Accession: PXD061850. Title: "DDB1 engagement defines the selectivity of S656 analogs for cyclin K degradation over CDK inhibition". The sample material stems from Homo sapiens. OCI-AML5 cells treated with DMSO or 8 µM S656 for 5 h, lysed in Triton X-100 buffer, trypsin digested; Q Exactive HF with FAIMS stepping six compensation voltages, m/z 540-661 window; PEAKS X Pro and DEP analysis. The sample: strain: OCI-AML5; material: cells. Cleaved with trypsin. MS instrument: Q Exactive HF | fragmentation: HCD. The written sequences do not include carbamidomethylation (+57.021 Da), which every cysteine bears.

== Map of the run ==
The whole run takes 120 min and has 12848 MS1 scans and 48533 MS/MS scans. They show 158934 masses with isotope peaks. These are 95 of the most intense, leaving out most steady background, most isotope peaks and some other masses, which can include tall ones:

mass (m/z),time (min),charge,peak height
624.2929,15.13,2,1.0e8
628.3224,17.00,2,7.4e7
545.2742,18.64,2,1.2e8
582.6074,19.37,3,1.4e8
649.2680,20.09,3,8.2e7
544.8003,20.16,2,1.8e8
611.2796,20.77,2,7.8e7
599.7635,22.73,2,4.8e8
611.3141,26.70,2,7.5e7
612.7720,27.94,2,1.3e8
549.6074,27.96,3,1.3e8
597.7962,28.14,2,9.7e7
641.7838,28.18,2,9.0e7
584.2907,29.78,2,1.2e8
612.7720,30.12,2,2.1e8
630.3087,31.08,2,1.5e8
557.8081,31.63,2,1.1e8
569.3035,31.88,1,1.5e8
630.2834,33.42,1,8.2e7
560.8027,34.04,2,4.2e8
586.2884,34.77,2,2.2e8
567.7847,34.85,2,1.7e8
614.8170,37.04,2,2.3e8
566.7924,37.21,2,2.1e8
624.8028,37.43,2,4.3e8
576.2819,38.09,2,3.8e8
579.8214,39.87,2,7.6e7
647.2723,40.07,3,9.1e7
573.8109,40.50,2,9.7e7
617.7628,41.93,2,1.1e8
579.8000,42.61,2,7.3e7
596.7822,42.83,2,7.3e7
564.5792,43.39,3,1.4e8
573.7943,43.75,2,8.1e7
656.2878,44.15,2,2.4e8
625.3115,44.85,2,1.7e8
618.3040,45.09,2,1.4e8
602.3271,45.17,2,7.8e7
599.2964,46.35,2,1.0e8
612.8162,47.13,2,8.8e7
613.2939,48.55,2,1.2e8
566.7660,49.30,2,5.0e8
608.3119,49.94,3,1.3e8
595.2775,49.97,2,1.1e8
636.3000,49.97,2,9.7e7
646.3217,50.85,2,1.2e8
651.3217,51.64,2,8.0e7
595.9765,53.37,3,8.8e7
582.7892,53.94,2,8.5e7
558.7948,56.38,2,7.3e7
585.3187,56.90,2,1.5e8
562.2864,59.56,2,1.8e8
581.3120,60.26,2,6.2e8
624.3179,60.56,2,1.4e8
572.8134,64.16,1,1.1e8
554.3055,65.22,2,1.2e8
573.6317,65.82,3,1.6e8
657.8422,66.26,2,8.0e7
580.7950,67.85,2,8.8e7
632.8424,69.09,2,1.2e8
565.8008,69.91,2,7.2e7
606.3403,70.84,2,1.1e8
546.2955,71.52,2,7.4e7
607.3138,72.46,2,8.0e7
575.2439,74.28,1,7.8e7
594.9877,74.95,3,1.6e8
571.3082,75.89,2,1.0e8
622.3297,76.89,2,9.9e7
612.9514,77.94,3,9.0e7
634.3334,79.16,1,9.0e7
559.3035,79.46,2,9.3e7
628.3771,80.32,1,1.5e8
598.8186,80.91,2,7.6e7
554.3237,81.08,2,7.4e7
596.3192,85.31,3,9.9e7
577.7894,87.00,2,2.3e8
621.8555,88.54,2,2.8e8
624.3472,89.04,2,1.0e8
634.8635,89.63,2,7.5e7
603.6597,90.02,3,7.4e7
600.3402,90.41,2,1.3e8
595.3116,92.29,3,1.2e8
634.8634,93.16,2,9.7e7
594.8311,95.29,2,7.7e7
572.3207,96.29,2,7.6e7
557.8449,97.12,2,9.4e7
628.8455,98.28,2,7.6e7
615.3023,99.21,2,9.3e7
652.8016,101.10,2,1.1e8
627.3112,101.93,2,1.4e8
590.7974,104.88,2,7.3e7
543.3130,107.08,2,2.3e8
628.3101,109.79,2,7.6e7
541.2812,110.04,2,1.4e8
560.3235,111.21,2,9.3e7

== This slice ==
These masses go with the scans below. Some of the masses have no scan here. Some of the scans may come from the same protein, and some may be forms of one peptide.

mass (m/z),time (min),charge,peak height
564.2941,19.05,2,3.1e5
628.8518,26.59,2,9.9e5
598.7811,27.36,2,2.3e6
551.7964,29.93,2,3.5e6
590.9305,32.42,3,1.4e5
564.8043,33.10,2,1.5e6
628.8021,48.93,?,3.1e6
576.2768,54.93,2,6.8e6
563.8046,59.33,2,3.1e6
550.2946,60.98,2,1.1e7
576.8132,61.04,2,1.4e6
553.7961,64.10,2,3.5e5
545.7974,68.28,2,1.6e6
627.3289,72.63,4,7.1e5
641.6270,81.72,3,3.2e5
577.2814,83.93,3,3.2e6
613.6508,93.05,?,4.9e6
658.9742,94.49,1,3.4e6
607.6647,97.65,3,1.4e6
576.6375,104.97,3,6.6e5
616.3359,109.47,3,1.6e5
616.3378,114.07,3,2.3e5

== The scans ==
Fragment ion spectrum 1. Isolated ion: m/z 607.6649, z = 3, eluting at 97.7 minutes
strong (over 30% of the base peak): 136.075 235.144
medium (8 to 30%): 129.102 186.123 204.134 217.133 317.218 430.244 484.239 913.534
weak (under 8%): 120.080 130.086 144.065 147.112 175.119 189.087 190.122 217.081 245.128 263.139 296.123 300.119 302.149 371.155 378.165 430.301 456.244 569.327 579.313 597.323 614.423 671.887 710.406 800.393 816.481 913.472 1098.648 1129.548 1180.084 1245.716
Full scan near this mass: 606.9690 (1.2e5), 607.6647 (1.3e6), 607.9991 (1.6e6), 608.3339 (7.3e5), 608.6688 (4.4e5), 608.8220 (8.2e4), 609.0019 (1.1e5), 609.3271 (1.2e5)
Top candidate: YVDTPFGKPSDALILGK, probability 99%
Peak labels: imm(Y) (136.075), a2+ (235.144), y1-H2O+ (129.102), y2+ (204.134), y9+ (913.534), y2-H2O+ (186.123), PSDAL internal (484.239), y3+ (317.218), PFGK internal (430.244), PSDALI internal (597.323), b2-H2O+ (245.128), PSDA internal (371.155), b2+ (263.139), y1+ (147.112), imm(F) (120.080), PFG internal (302.149), DT internal (217.081), b3+ (378.165), y1-NH3+ (130.086), y11+ (1098.648), PSD internal (300.119), DT-CO internal (189.087), y4+ (430.301), y13++ (671.887), y6+ (614.423), y12+ (1245.716), y8+ (816.481)

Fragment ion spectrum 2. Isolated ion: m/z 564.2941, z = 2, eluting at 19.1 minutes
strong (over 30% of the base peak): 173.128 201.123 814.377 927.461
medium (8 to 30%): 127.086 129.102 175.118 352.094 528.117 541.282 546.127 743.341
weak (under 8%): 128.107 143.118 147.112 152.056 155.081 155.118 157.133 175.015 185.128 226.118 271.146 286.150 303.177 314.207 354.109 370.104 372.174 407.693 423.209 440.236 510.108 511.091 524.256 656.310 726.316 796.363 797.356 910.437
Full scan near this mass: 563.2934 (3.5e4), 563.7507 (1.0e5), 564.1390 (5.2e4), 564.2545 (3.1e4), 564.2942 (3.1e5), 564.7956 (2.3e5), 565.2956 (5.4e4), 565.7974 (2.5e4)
Top candidate: TVLASDTHQR, probability 99%
Peak labels: a2+ (173.128), y8+ (927.461), b2+ (201.123), y7+ (814.377), y4+ (541.282), y6+ (743.341), y1+ (175.118), y5+ (656.310), LA-CO internal (157.133), y2+ (303.177), y3+ (440.236), y6++ (372.174), y4-NH3+ (524.256), y7++ (407.693), b3+ (314.207), y8-NH3+ (910.437), y3-NH3+ (423.209), LA internal (185.128), y2-NH3+ (286.150), y7-H2O+ (796.363), y6-NH3+ (726.316), y7-NH3+ (797.356)

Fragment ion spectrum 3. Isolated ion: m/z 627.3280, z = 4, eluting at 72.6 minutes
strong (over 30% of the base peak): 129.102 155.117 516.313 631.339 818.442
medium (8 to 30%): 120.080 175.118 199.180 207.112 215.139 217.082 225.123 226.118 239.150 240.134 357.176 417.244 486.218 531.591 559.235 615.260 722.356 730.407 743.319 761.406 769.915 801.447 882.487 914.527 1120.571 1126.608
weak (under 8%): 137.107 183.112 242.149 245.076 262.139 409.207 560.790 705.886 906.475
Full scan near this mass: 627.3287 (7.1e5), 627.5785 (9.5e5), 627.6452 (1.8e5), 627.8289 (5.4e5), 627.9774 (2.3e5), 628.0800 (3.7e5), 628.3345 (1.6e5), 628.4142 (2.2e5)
Top candidate: (+26.02)-SKDEEQKPQQRPDLAVDVLER, probability 90%
Peak labels: y14++ (818.442), y4+ (516.313), y5+ (631.339), y1+ (175.118), b2-NH3+ (225.123), b5+ (615.260), PQQRPD internal (722.356), y8+ (914.527), y6+ (730.407), y10+ (1126.608), b3+ (357.176), y3+ (417.244), y15++ (882.487), y7+ (801.447), PQ internal (226.118), b6+ (743.319), b4+ (486.218), y13++ (769.915), b13+++ (531.591), y13-NH3++ (761.406), DE-CO internal (217.082), DE internal (245.076), y12++ (705.886), b2+ (242.149)

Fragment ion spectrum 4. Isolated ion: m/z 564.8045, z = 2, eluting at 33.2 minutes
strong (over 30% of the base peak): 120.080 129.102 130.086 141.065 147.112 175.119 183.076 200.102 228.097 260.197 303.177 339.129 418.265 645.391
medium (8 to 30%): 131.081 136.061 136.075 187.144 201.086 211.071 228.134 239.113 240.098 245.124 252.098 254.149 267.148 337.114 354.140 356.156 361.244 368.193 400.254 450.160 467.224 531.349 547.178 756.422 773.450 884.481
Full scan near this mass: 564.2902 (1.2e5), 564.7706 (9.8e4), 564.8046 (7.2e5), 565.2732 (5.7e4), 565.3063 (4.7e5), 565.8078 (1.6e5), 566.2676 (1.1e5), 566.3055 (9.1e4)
Top candidate: (+26.02)-SNQQNLGTIK, probability 75%
Peak labels: y1+ (147.112), b2+ (228.097), y1-H2O+ (129.102), a2+ (200.102), y1-NH3+ (130.086), y4+ (418.265), y6+ (645.391), b3-NH3+ (339.129), y2+ (260.197), y5+ (531.349), b3+ (356.156), y4-H2O+ (400.254), y7-NH3+ (756.422), y8-NH3+ (884.481), y7+ (773.450), y3+ (361.244), NL internal (228.134), b2-NH3+ (211.071)

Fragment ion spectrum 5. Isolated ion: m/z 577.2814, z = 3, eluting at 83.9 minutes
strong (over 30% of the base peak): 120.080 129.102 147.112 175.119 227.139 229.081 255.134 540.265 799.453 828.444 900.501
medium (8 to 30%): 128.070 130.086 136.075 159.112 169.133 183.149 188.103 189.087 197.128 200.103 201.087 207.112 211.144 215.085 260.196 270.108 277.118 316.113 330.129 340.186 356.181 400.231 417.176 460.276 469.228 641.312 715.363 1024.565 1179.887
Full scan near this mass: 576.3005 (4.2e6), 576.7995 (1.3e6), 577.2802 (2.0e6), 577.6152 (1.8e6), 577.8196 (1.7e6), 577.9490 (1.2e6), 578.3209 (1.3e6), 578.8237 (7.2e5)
Top candidate: (+26.02)-SDSFENPVLQQHFR, probability 35%
Peak labels: imm(F) (120.080), y6+ (828.444), b2+ (229.081), y1+ (175.119), a2+ (201.087), y5+ (715.363), b3+ (316.113), y8+ (1024.565)

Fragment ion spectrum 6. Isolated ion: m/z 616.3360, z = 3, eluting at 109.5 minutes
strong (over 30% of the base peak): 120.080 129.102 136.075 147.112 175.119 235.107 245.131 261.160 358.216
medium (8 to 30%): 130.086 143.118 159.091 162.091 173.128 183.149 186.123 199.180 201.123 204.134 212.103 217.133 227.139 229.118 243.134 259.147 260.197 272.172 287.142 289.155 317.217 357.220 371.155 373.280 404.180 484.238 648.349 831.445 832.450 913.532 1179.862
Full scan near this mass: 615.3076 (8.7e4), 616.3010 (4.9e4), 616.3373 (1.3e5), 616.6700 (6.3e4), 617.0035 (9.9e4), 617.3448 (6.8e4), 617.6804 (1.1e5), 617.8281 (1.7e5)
Top candidate: (+26.02)-YVDTPFGKPSDALILGK, probability 40%
Peak labels: y1-H2O+ (129.102), imm(F) (120.080), a2+ (261.160), y1+ (147.112), imm(Y) (136.075), y2+ (204.134), y2-H2O+ (186.123), y1-NH3+ (130.086), b2+ (289.155), a1+ (162.091), b3+ (404.180), y9+ (913.532), PSDAL internal (484.238), y3+ (317.217), PSDA internal (371.155)

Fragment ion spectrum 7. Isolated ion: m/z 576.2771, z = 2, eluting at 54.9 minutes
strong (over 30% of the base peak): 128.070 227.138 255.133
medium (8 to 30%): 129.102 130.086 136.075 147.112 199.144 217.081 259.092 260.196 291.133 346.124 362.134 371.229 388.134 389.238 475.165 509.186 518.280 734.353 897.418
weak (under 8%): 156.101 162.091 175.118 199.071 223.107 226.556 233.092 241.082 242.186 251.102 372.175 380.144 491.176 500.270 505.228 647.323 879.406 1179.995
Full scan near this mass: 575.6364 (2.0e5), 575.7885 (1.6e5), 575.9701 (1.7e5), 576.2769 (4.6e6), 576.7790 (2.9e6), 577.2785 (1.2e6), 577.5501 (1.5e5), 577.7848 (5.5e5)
Top candidate: (+26.02)-VEYSEEELK, probability 85%
Peak labels: a2+ (227.138), b2+ (255.133), y1-H2O+ (129.102), y7+ (897.418), y1+ (147.112), imm(Y) (136.075), y2+ (260.196), EE internal (259.092), y6+ (734.353), y1-NH3+ (130.086), SEEE internal (475.165), EYS-H2O internal (362.134), SEE internal (346.124), y3-H2O+ (371.229), SE internal (217.081), y4+ (518.280), EEE internal (388.134), EYSE internal (509.186), y3+ (389.238), EE-H2O internal (241.082), YS-CO internal (223.107), b4+ (505.228), y7-H2O+ (879.406), y5+ (647.323), y4-H2O+ (500.270), SE-H2O internal (199.071), YS internal (251.102), EEL internal (372.175), YS-H2O internal (233.092), EYS internal (380.144), y2-H2O+ (242.186)

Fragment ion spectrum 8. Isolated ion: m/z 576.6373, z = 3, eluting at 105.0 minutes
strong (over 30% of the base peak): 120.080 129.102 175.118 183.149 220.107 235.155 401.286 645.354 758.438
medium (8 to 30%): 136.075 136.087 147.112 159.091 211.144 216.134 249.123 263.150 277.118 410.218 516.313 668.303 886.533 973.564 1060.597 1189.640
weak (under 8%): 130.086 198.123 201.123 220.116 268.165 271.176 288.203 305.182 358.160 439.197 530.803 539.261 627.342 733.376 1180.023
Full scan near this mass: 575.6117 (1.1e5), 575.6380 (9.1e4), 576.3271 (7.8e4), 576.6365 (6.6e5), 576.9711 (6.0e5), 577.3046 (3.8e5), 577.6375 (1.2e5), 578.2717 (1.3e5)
Top candidate: (+26.02)-VHFEESSKLEDLLR, probability 90%
Peak labels: a2+ (235.155), y6+ (758.438), imm(F) (120.080), y5+ (645.354), y1+ (175.118), y3+ (401.286), b2+ (263.150), FE internal (277.118), FE-CO internal (249.123), y4+ (516.313), y8+ (973.564), SK internal (216.134), b3+ (410.218), y7+ (886.533), y10+ (1189.640), y9+ (1060.597), b5+ (668.303), LED internal (358.160), b4+ (539.261), y5-H2O+ (627.342), SK-H2O internal (198.123), y2-NH3+ (271.176), y2+ (288.203), y12++ (733.376), y9++ (530.803)

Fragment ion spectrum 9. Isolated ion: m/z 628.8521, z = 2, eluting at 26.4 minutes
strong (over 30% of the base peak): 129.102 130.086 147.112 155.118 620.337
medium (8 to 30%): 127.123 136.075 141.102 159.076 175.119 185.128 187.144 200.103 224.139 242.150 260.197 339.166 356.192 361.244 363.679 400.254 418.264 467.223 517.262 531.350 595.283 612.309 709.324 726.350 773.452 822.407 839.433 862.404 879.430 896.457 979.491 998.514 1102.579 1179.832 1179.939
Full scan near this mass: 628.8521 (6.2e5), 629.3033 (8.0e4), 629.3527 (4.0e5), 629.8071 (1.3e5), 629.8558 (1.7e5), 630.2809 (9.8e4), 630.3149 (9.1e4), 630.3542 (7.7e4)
Top candidate: (+26.02)-KSNQQNLGTIK, probability 90%
Peak labels: y1+ (147.112), y1-H2O+ (129.102), y1-NH3+ (130.086), b1+ (155.118), parent-NH3++ (620.337), b6-NH3+ (709.324), y2+ (260.197), b6+ (726.350), y10+ (1102.579), y4+ (418.264), a1+ (127.123), b5-NH3+ (595.283), b7+ (839.433), GT internal (159.076), b8-NH3+ (879.430), b5+ (612.309), b7-NH3+ (822.407), y5+ (531.350), b2+ (242.150), b9-H2O+ (979.491), b8+ (896.457), y4-H2O+ (400.254), b3-NH3+ (339.166), b6++ (363.679), b4-NH3+ (467.223), y3+ (361.244), y7+ (773.452), b3+ (356.192), b2-H2O+ (224.139)

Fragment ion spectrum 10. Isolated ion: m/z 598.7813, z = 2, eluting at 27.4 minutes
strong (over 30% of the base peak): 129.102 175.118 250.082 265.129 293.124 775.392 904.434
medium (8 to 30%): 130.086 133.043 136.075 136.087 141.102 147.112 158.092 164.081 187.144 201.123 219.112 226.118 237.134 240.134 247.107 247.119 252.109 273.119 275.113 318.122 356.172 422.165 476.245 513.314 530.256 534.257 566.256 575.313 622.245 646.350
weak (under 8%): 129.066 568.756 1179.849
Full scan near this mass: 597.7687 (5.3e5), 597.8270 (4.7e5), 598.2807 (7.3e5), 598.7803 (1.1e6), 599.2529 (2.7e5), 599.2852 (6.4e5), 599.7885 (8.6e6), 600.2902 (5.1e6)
Top candidate: (+26.02)-EHEEAVSVDR, probability 45%
Peak labels: y1+ (175.118), y8+ (904.434), a2+ (265.129), b2+ (293.124), y7+ (775.392), y6+ (646.350), b2-H2O+ (275.113), b3+ (422.165), y4+ (476.245), y1-NH3+ (158.092), y2-NH3+ (273.119), y5+ (575.313), b5+ (622.245)

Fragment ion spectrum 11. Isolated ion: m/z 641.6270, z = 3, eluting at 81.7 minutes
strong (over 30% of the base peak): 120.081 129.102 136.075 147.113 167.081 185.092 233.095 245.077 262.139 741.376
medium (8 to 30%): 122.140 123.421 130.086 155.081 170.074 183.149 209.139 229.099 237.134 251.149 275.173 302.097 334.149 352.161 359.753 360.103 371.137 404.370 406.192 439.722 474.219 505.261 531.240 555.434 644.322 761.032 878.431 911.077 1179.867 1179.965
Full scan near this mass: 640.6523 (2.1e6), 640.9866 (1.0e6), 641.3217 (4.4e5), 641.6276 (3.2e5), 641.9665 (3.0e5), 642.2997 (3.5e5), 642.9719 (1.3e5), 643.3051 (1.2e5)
Top candidate: EMQADDELLHPLGPDDK, probability 90%
Peak labels: y7+ (741.376), y1-H2O+ (129.102), y1+ (147.113), a2+ (233.095), y2+ (262.139), y5+ (531.240), y1-NH3+ (130.086), b3-H2O+ (371.137), y6+ (644.322), y4-NH3++ (229.099), DDE internal (360.103), ADD internal (302.097), y8+ (878.431), y4+ (474.219), y8++ (439.722)

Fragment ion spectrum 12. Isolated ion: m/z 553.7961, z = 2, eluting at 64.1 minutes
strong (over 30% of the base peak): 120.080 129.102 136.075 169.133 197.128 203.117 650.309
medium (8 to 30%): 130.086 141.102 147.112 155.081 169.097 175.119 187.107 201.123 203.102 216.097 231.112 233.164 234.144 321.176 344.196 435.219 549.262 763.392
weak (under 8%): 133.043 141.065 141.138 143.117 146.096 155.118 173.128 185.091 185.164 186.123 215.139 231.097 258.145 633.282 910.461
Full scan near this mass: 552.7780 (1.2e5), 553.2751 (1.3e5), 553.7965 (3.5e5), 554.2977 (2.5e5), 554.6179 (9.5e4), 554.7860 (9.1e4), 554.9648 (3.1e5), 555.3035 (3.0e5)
Top candidate: (+26.02)-LGFITNNSSK, probability 85%
Peak labels: b2+ (197.128), a2+ (169.133), y1-H2O+ (129.102), y6+ (650.309), imm(F) (120.080), y7+ (763.392), y1+ (147.112), b3+ (344.196), y1-NH3+ (130.086), y2+ (234.144), y5+ (549.262), y3+ (321.176), y4+ (435.219), TN internal (216.097), y6-NH3+ (633.282), y8+ (910.461), IT internal (215.139)

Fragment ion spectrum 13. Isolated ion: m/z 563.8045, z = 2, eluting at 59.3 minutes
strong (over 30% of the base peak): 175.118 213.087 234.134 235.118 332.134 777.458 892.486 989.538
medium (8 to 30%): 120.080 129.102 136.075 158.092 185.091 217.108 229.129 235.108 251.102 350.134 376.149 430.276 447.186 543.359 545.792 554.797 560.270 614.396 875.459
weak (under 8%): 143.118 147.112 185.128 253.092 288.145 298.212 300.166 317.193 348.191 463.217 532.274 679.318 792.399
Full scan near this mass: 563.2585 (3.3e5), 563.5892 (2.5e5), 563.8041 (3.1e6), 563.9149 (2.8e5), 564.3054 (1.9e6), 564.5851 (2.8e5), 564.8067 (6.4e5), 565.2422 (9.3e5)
Top candidate: HPDYAILAAR, probability 99%
Peak labels: y9+ (989.538), y7+ (777.458), y8+ (892.486), b2+ (235.118), y1+ (175.118), b3-H2O+ (332.134), PD internal (213.087), parent-H2O++ (554.797), y6+ (614.396), PDYA internal (447.186), PDY internal (376.149), y5+ (543.359), y8-NH3+ (875.459), y4+ (430.276), y1-NH3+ (158.092), imm(Y) (136.075), PD-CO internal (185.091), DYA internal (350.134), y2-NH3+ (229.129), PDYAI internal (560.270), b2-H2O+ (217.108), YA internal (235.108), AIL internal (298.212), b7-H2O+ (792.399), y3+ (317.193), b6-H2O+ (679.318), DYAI internal (463.217), y3-NH3+ (300.166), YAI internal (348.191), AI internal (185.128)

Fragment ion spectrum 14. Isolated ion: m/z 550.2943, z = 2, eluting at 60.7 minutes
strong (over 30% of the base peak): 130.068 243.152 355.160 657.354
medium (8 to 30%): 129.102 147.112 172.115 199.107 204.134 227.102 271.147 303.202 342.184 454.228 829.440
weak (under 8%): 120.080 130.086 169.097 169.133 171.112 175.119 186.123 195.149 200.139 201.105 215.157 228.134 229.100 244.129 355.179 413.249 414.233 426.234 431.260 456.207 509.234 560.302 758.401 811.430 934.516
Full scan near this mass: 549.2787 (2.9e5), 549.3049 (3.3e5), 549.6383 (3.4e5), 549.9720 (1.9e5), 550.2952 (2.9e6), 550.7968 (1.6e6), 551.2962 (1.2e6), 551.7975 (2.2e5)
Top candidate: (+26.02)-IMATPEQVGK, probability 90%
Peak labels: a2+ (243.152), PEQ internal (355.160), y6+ (657.354), b2+ (271.147), y1-H2O+ (129.102), PE internal (227.102), y2+ (204.134), b3+ (342.184), y3+ (303.202), y1+ (147.112), PEQV internal (454.228), y8+ (829.440), TP internal (199.107), y4-NH3+ (414.233), y4+ (431.260), TPEQ internal (456.207), y4-H2O+ (413.249), y1-NH3+ (130.086), y2-H2O+ (186.123), y8-H2O+ (811.430), y5+ (560.302), TP-CO internal (171.112), y7+ (758.401), QV internal (228.134), QV-CO internal (200.139)

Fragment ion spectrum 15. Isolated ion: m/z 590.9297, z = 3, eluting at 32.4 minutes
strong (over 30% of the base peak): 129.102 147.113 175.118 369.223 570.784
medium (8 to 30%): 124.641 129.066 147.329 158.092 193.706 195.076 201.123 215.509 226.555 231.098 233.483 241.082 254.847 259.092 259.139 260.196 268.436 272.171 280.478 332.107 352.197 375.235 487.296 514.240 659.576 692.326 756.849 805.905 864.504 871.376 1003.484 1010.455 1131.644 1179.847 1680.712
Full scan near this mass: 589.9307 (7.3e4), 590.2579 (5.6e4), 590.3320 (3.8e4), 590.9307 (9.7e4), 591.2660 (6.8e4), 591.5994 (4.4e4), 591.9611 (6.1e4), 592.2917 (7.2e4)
Top candidate: EEENEIREDEEPPR, probability 99%
Peak labels: y3+ (369.223), y1+ (175.118), y9++ (570.784), y8++ (514.240), y11++ (692.326), b2+ (259.092), y7+ (871.376), a2+ (231.098), y1-NH3+ (158.092), b2-H2O+ (241.082), y12++ (756.849), y3-NH3+ (352.197), y8-NH3+ (1010.455), y2+ (272.171)

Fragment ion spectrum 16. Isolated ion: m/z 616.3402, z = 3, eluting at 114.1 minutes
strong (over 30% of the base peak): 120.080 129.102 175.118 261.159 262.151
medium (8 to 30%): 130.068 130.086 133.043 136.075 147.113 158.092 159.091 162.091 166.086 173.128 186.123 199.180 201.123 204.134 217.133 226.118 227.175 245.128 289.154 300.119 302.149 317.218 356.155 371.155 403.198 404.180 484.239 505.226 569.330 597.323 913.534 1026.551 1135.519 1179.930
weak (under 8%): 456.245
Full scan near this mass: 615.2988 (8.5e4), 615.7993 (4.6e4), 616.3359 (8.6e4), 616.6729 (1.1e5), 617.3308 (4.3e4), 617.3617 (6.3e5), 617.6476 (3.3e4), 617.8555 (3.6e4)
Top candidate: (+26.02)-YVDTPFGKPSDALILGK, probability 40%
Peak labels: y1-H2O+ (129.102), a2+ (261.159), imm(F) (120.080), y2+ (204.134), y2-H2O+ (186.123), imm(Y) (136.075), b3+ (404.180), a1+ (162.091), y3+ (317.218), PSDAL internal (484.239), y1-NH3+ (130.086), y1+ (147.113), PSDA internal (371.155), b2+ (289.154), PSDALI internal (597.323), PSD internal (300.119), y9+ (913.534), PFG internal (302.149), b4+ (505.226), TPFG internal (403.198)

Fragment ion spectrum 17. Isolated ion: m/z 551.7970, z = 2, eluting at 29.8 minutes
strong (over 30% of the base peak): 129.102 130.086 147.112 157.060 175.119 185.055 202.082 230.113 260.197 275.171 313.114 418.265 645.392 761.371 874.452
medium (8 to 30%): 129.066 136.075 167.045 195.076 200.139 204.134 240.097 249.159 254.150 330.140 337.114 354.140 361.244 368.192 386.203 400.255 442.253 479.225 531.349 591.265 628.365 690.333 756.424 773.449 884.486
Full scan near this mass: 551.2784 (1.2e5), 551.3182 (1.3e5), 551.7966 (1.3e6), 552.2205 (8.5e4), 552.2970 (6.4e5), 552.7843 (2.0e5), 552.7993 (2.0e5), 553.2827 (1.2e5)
Against scan 9, this peptide measures about 154.11 Da lighter. The peaks in common include that scan's y1+, y2+, y3+, y4+, y5+ and y7+. Moved by the same mass: that scan's b3+ to 202.082 (b2+ here).
Top candidate: SNQQNLGTIK, probability 99%
Peak labels: y1+ (147.112), y4+ (418.265), y1-H2O+ (129.102), b2+ (202.082), y1-NH3+ (130.086), y6+ (645.392), y2+ (260.197), b2-NH3+ (185.055), b3-NH3+ (313.114), y5+ (531.349), y4-H2O+ (400.255), y8-NH3+ (884.486), y7-NH3+ (756.424), y7+ (773.449), y8-H2O++ (442.253), y3+ (361.244), b3+ (330.140), NLGT internal (386.203), y6-NH3+ (628.365)
Looks chimeric with: TQLAVCQQR, 2+, precursor 552.28. Ions: y1+ (175.119), b2+ (230.113), y4+ (591.265), y5+ (690.333), y6+ (761.371), y7+ (874.452)

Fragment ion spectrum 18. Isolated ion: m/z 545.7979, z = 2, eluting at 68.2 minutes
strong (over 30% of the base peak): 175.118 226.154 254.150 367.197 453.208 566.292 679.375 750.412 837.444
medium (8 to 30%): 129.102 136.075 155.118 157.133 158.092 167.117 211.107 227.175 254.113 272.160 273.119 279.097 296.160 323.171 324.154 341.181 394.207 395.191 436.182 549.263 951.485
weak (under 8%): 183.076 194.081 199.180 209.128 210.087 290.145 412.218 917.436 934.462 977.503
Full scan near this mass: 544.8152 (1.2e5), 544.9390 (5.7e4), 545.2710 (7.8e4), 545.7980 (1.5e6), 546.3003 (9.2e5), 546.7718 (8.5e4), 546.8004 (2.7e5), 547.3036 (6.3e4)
Top candidate: (+26.02)-LNSAIIYDR, probability 90%
Peak labels: y1+ (175.118), y7+ (837.444), y4+ (566.292), y5+ (679.375), a2+ (226.154), b2+ (254.150), y6-NH3++ (367.197), y3+ (453.208), y6+ (750.412), b3+ (341.181), imm(Y) (136.075), SAI internal (272.160), y2-NH3+ (273.119), y3-NH3+ (436.182), b3-H2O+ (323.171), b4-H2O+ (394.207), y1-NH3+ (158.092), b4-NH3+ (395.191), y4-NH3+ (549.263), II internal (227.175), YD internal (279.097), y8+ (951.485), b3-NH3+ (324.154), b4+ (412.218), y2+ (290.145), y8-NH3+ (934.462), II-CO internal (199.180)

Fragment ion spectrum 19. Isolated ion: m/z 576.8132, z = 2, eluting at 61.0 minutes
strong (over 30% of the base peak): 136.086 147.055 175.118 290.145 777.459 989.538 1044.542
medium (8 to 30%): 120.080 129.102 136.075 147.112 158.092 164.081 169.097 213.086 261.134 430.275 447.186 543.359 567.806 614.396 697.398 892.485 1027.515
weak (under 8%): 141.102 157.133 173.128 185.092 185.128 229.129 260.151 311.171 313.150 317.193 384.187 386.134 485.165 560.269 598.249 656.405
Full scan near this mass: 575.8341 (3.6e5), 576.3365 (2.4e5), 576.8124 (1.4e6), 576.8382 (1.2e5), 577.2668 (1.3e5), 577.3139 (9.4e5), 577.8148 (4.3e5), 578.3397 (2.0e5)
Compared with scan 13, this peptide measures about 26.02 Da heavier. Recurring here: scan 13's y1+, y3+, y4+, y5+, y6+, y7+, y8+ and y9+. Moved by the same mass: that scan's b2+ to 261.134.
Top candidate: (+26.02)-HPDYAILAAR, probability 85%
Peak labels: a1+ (136.086), y9+ (989.538), y1+ (175.118), y7+ (777.459), y8+ (892.485), imm(Y) (136.075), y1-NH3+ (158.092), y6+ (614.396), PDYA internal (447.186), b2+ (261.134), y4+ (430.275), PD internal (213.086), y5+ (543.359), b1+ (164.081), parent-H2O++ (567.806), y2-NH3+ (229.129), PD-CO internal (185.092), y3+ (317.193), AI internal (185.128), AI-CO internal (157.133), PDYAI internal (560.269)

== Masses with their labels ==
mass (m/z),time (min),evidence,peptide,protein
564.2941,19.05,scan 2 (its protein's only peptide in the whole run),TVLASDTHQR,WDR26 (rests on one peptide)
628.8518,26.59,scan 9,(+26.02)-KSNQQNLGTIK,RRM1
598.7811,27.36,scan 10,(+26.02)-EHEEAVSVDR (only a guess),"MTAP, if the peptide is right"
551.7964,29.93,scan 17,SNQQNLGTIK,RRM1
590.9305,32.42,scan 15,EEENEIREDEEPPR,ZFP91
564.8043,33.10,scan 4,(+26.02)-SNQQNLGTIK (uncertain),"RRM1, if the peptide is right"
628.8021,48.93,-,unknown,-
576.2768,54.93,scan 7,(+26.02)-VEYSEEELK,XRCC6
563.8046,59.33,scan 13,HPDYAILAAR,RRM1
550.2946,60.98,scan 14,(+26.02)-IMATPEQVGK,XRCC6
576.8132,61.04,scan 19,(+26.02)-HPDYAILAAR,RRM1
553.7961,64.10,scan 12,(+26.02)-LGFITNNSSK,PGP
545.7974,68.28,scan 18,(+26.02)-LNSAIIYDR,RRM1
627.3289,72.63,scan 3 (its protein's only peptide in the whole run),(+26.02)-SKDEEQKPQQRPDLAVDVLER,LAIR1 (rests on one peptide)
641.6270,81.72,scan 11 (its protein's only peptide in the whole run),EMQADDELLHPLGPDDK,RIOK2 (rests on one peptide)
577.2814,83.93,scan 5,(+26.02)-SDSFENPVLQQHFR (only a guess),"XRCC6, if the peptide is right"
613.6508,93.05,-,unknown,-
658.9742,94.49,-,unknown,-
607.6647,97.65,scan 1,YVDTPFGKPSDALILGK,MTAP
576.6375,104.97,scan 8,(+26.02)-VHFEESSKLEDLLR,XRCC6
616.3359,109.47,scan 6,(+26.02)-YVDTPFGKPSDALILGK (only a guess),"MTAP, if the peptide is right"
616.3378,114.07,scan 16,(+26.02)-YVDTPFGKPSDALILGK (only a guess),"MTAP, if the peptide is right"

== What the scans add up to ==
- Scans 7, 8 and 14: 3 peptides of X-ray repair cross-complementing protein 6 (XRCC6, P12956). These scans cover residues 231-244, 452-461 and 557-565 of its 609 residues. Scan 5 may belong here too.
- Scans 9, 13, 17, 18 and 19: 4 peptides of Ribonucleoside-diphosphate reductase large subunit (RRM1, P23921). These scans cover residues 71-80, 131-139 and 414-424 of its 792 residues. Scan 4 may belong here too.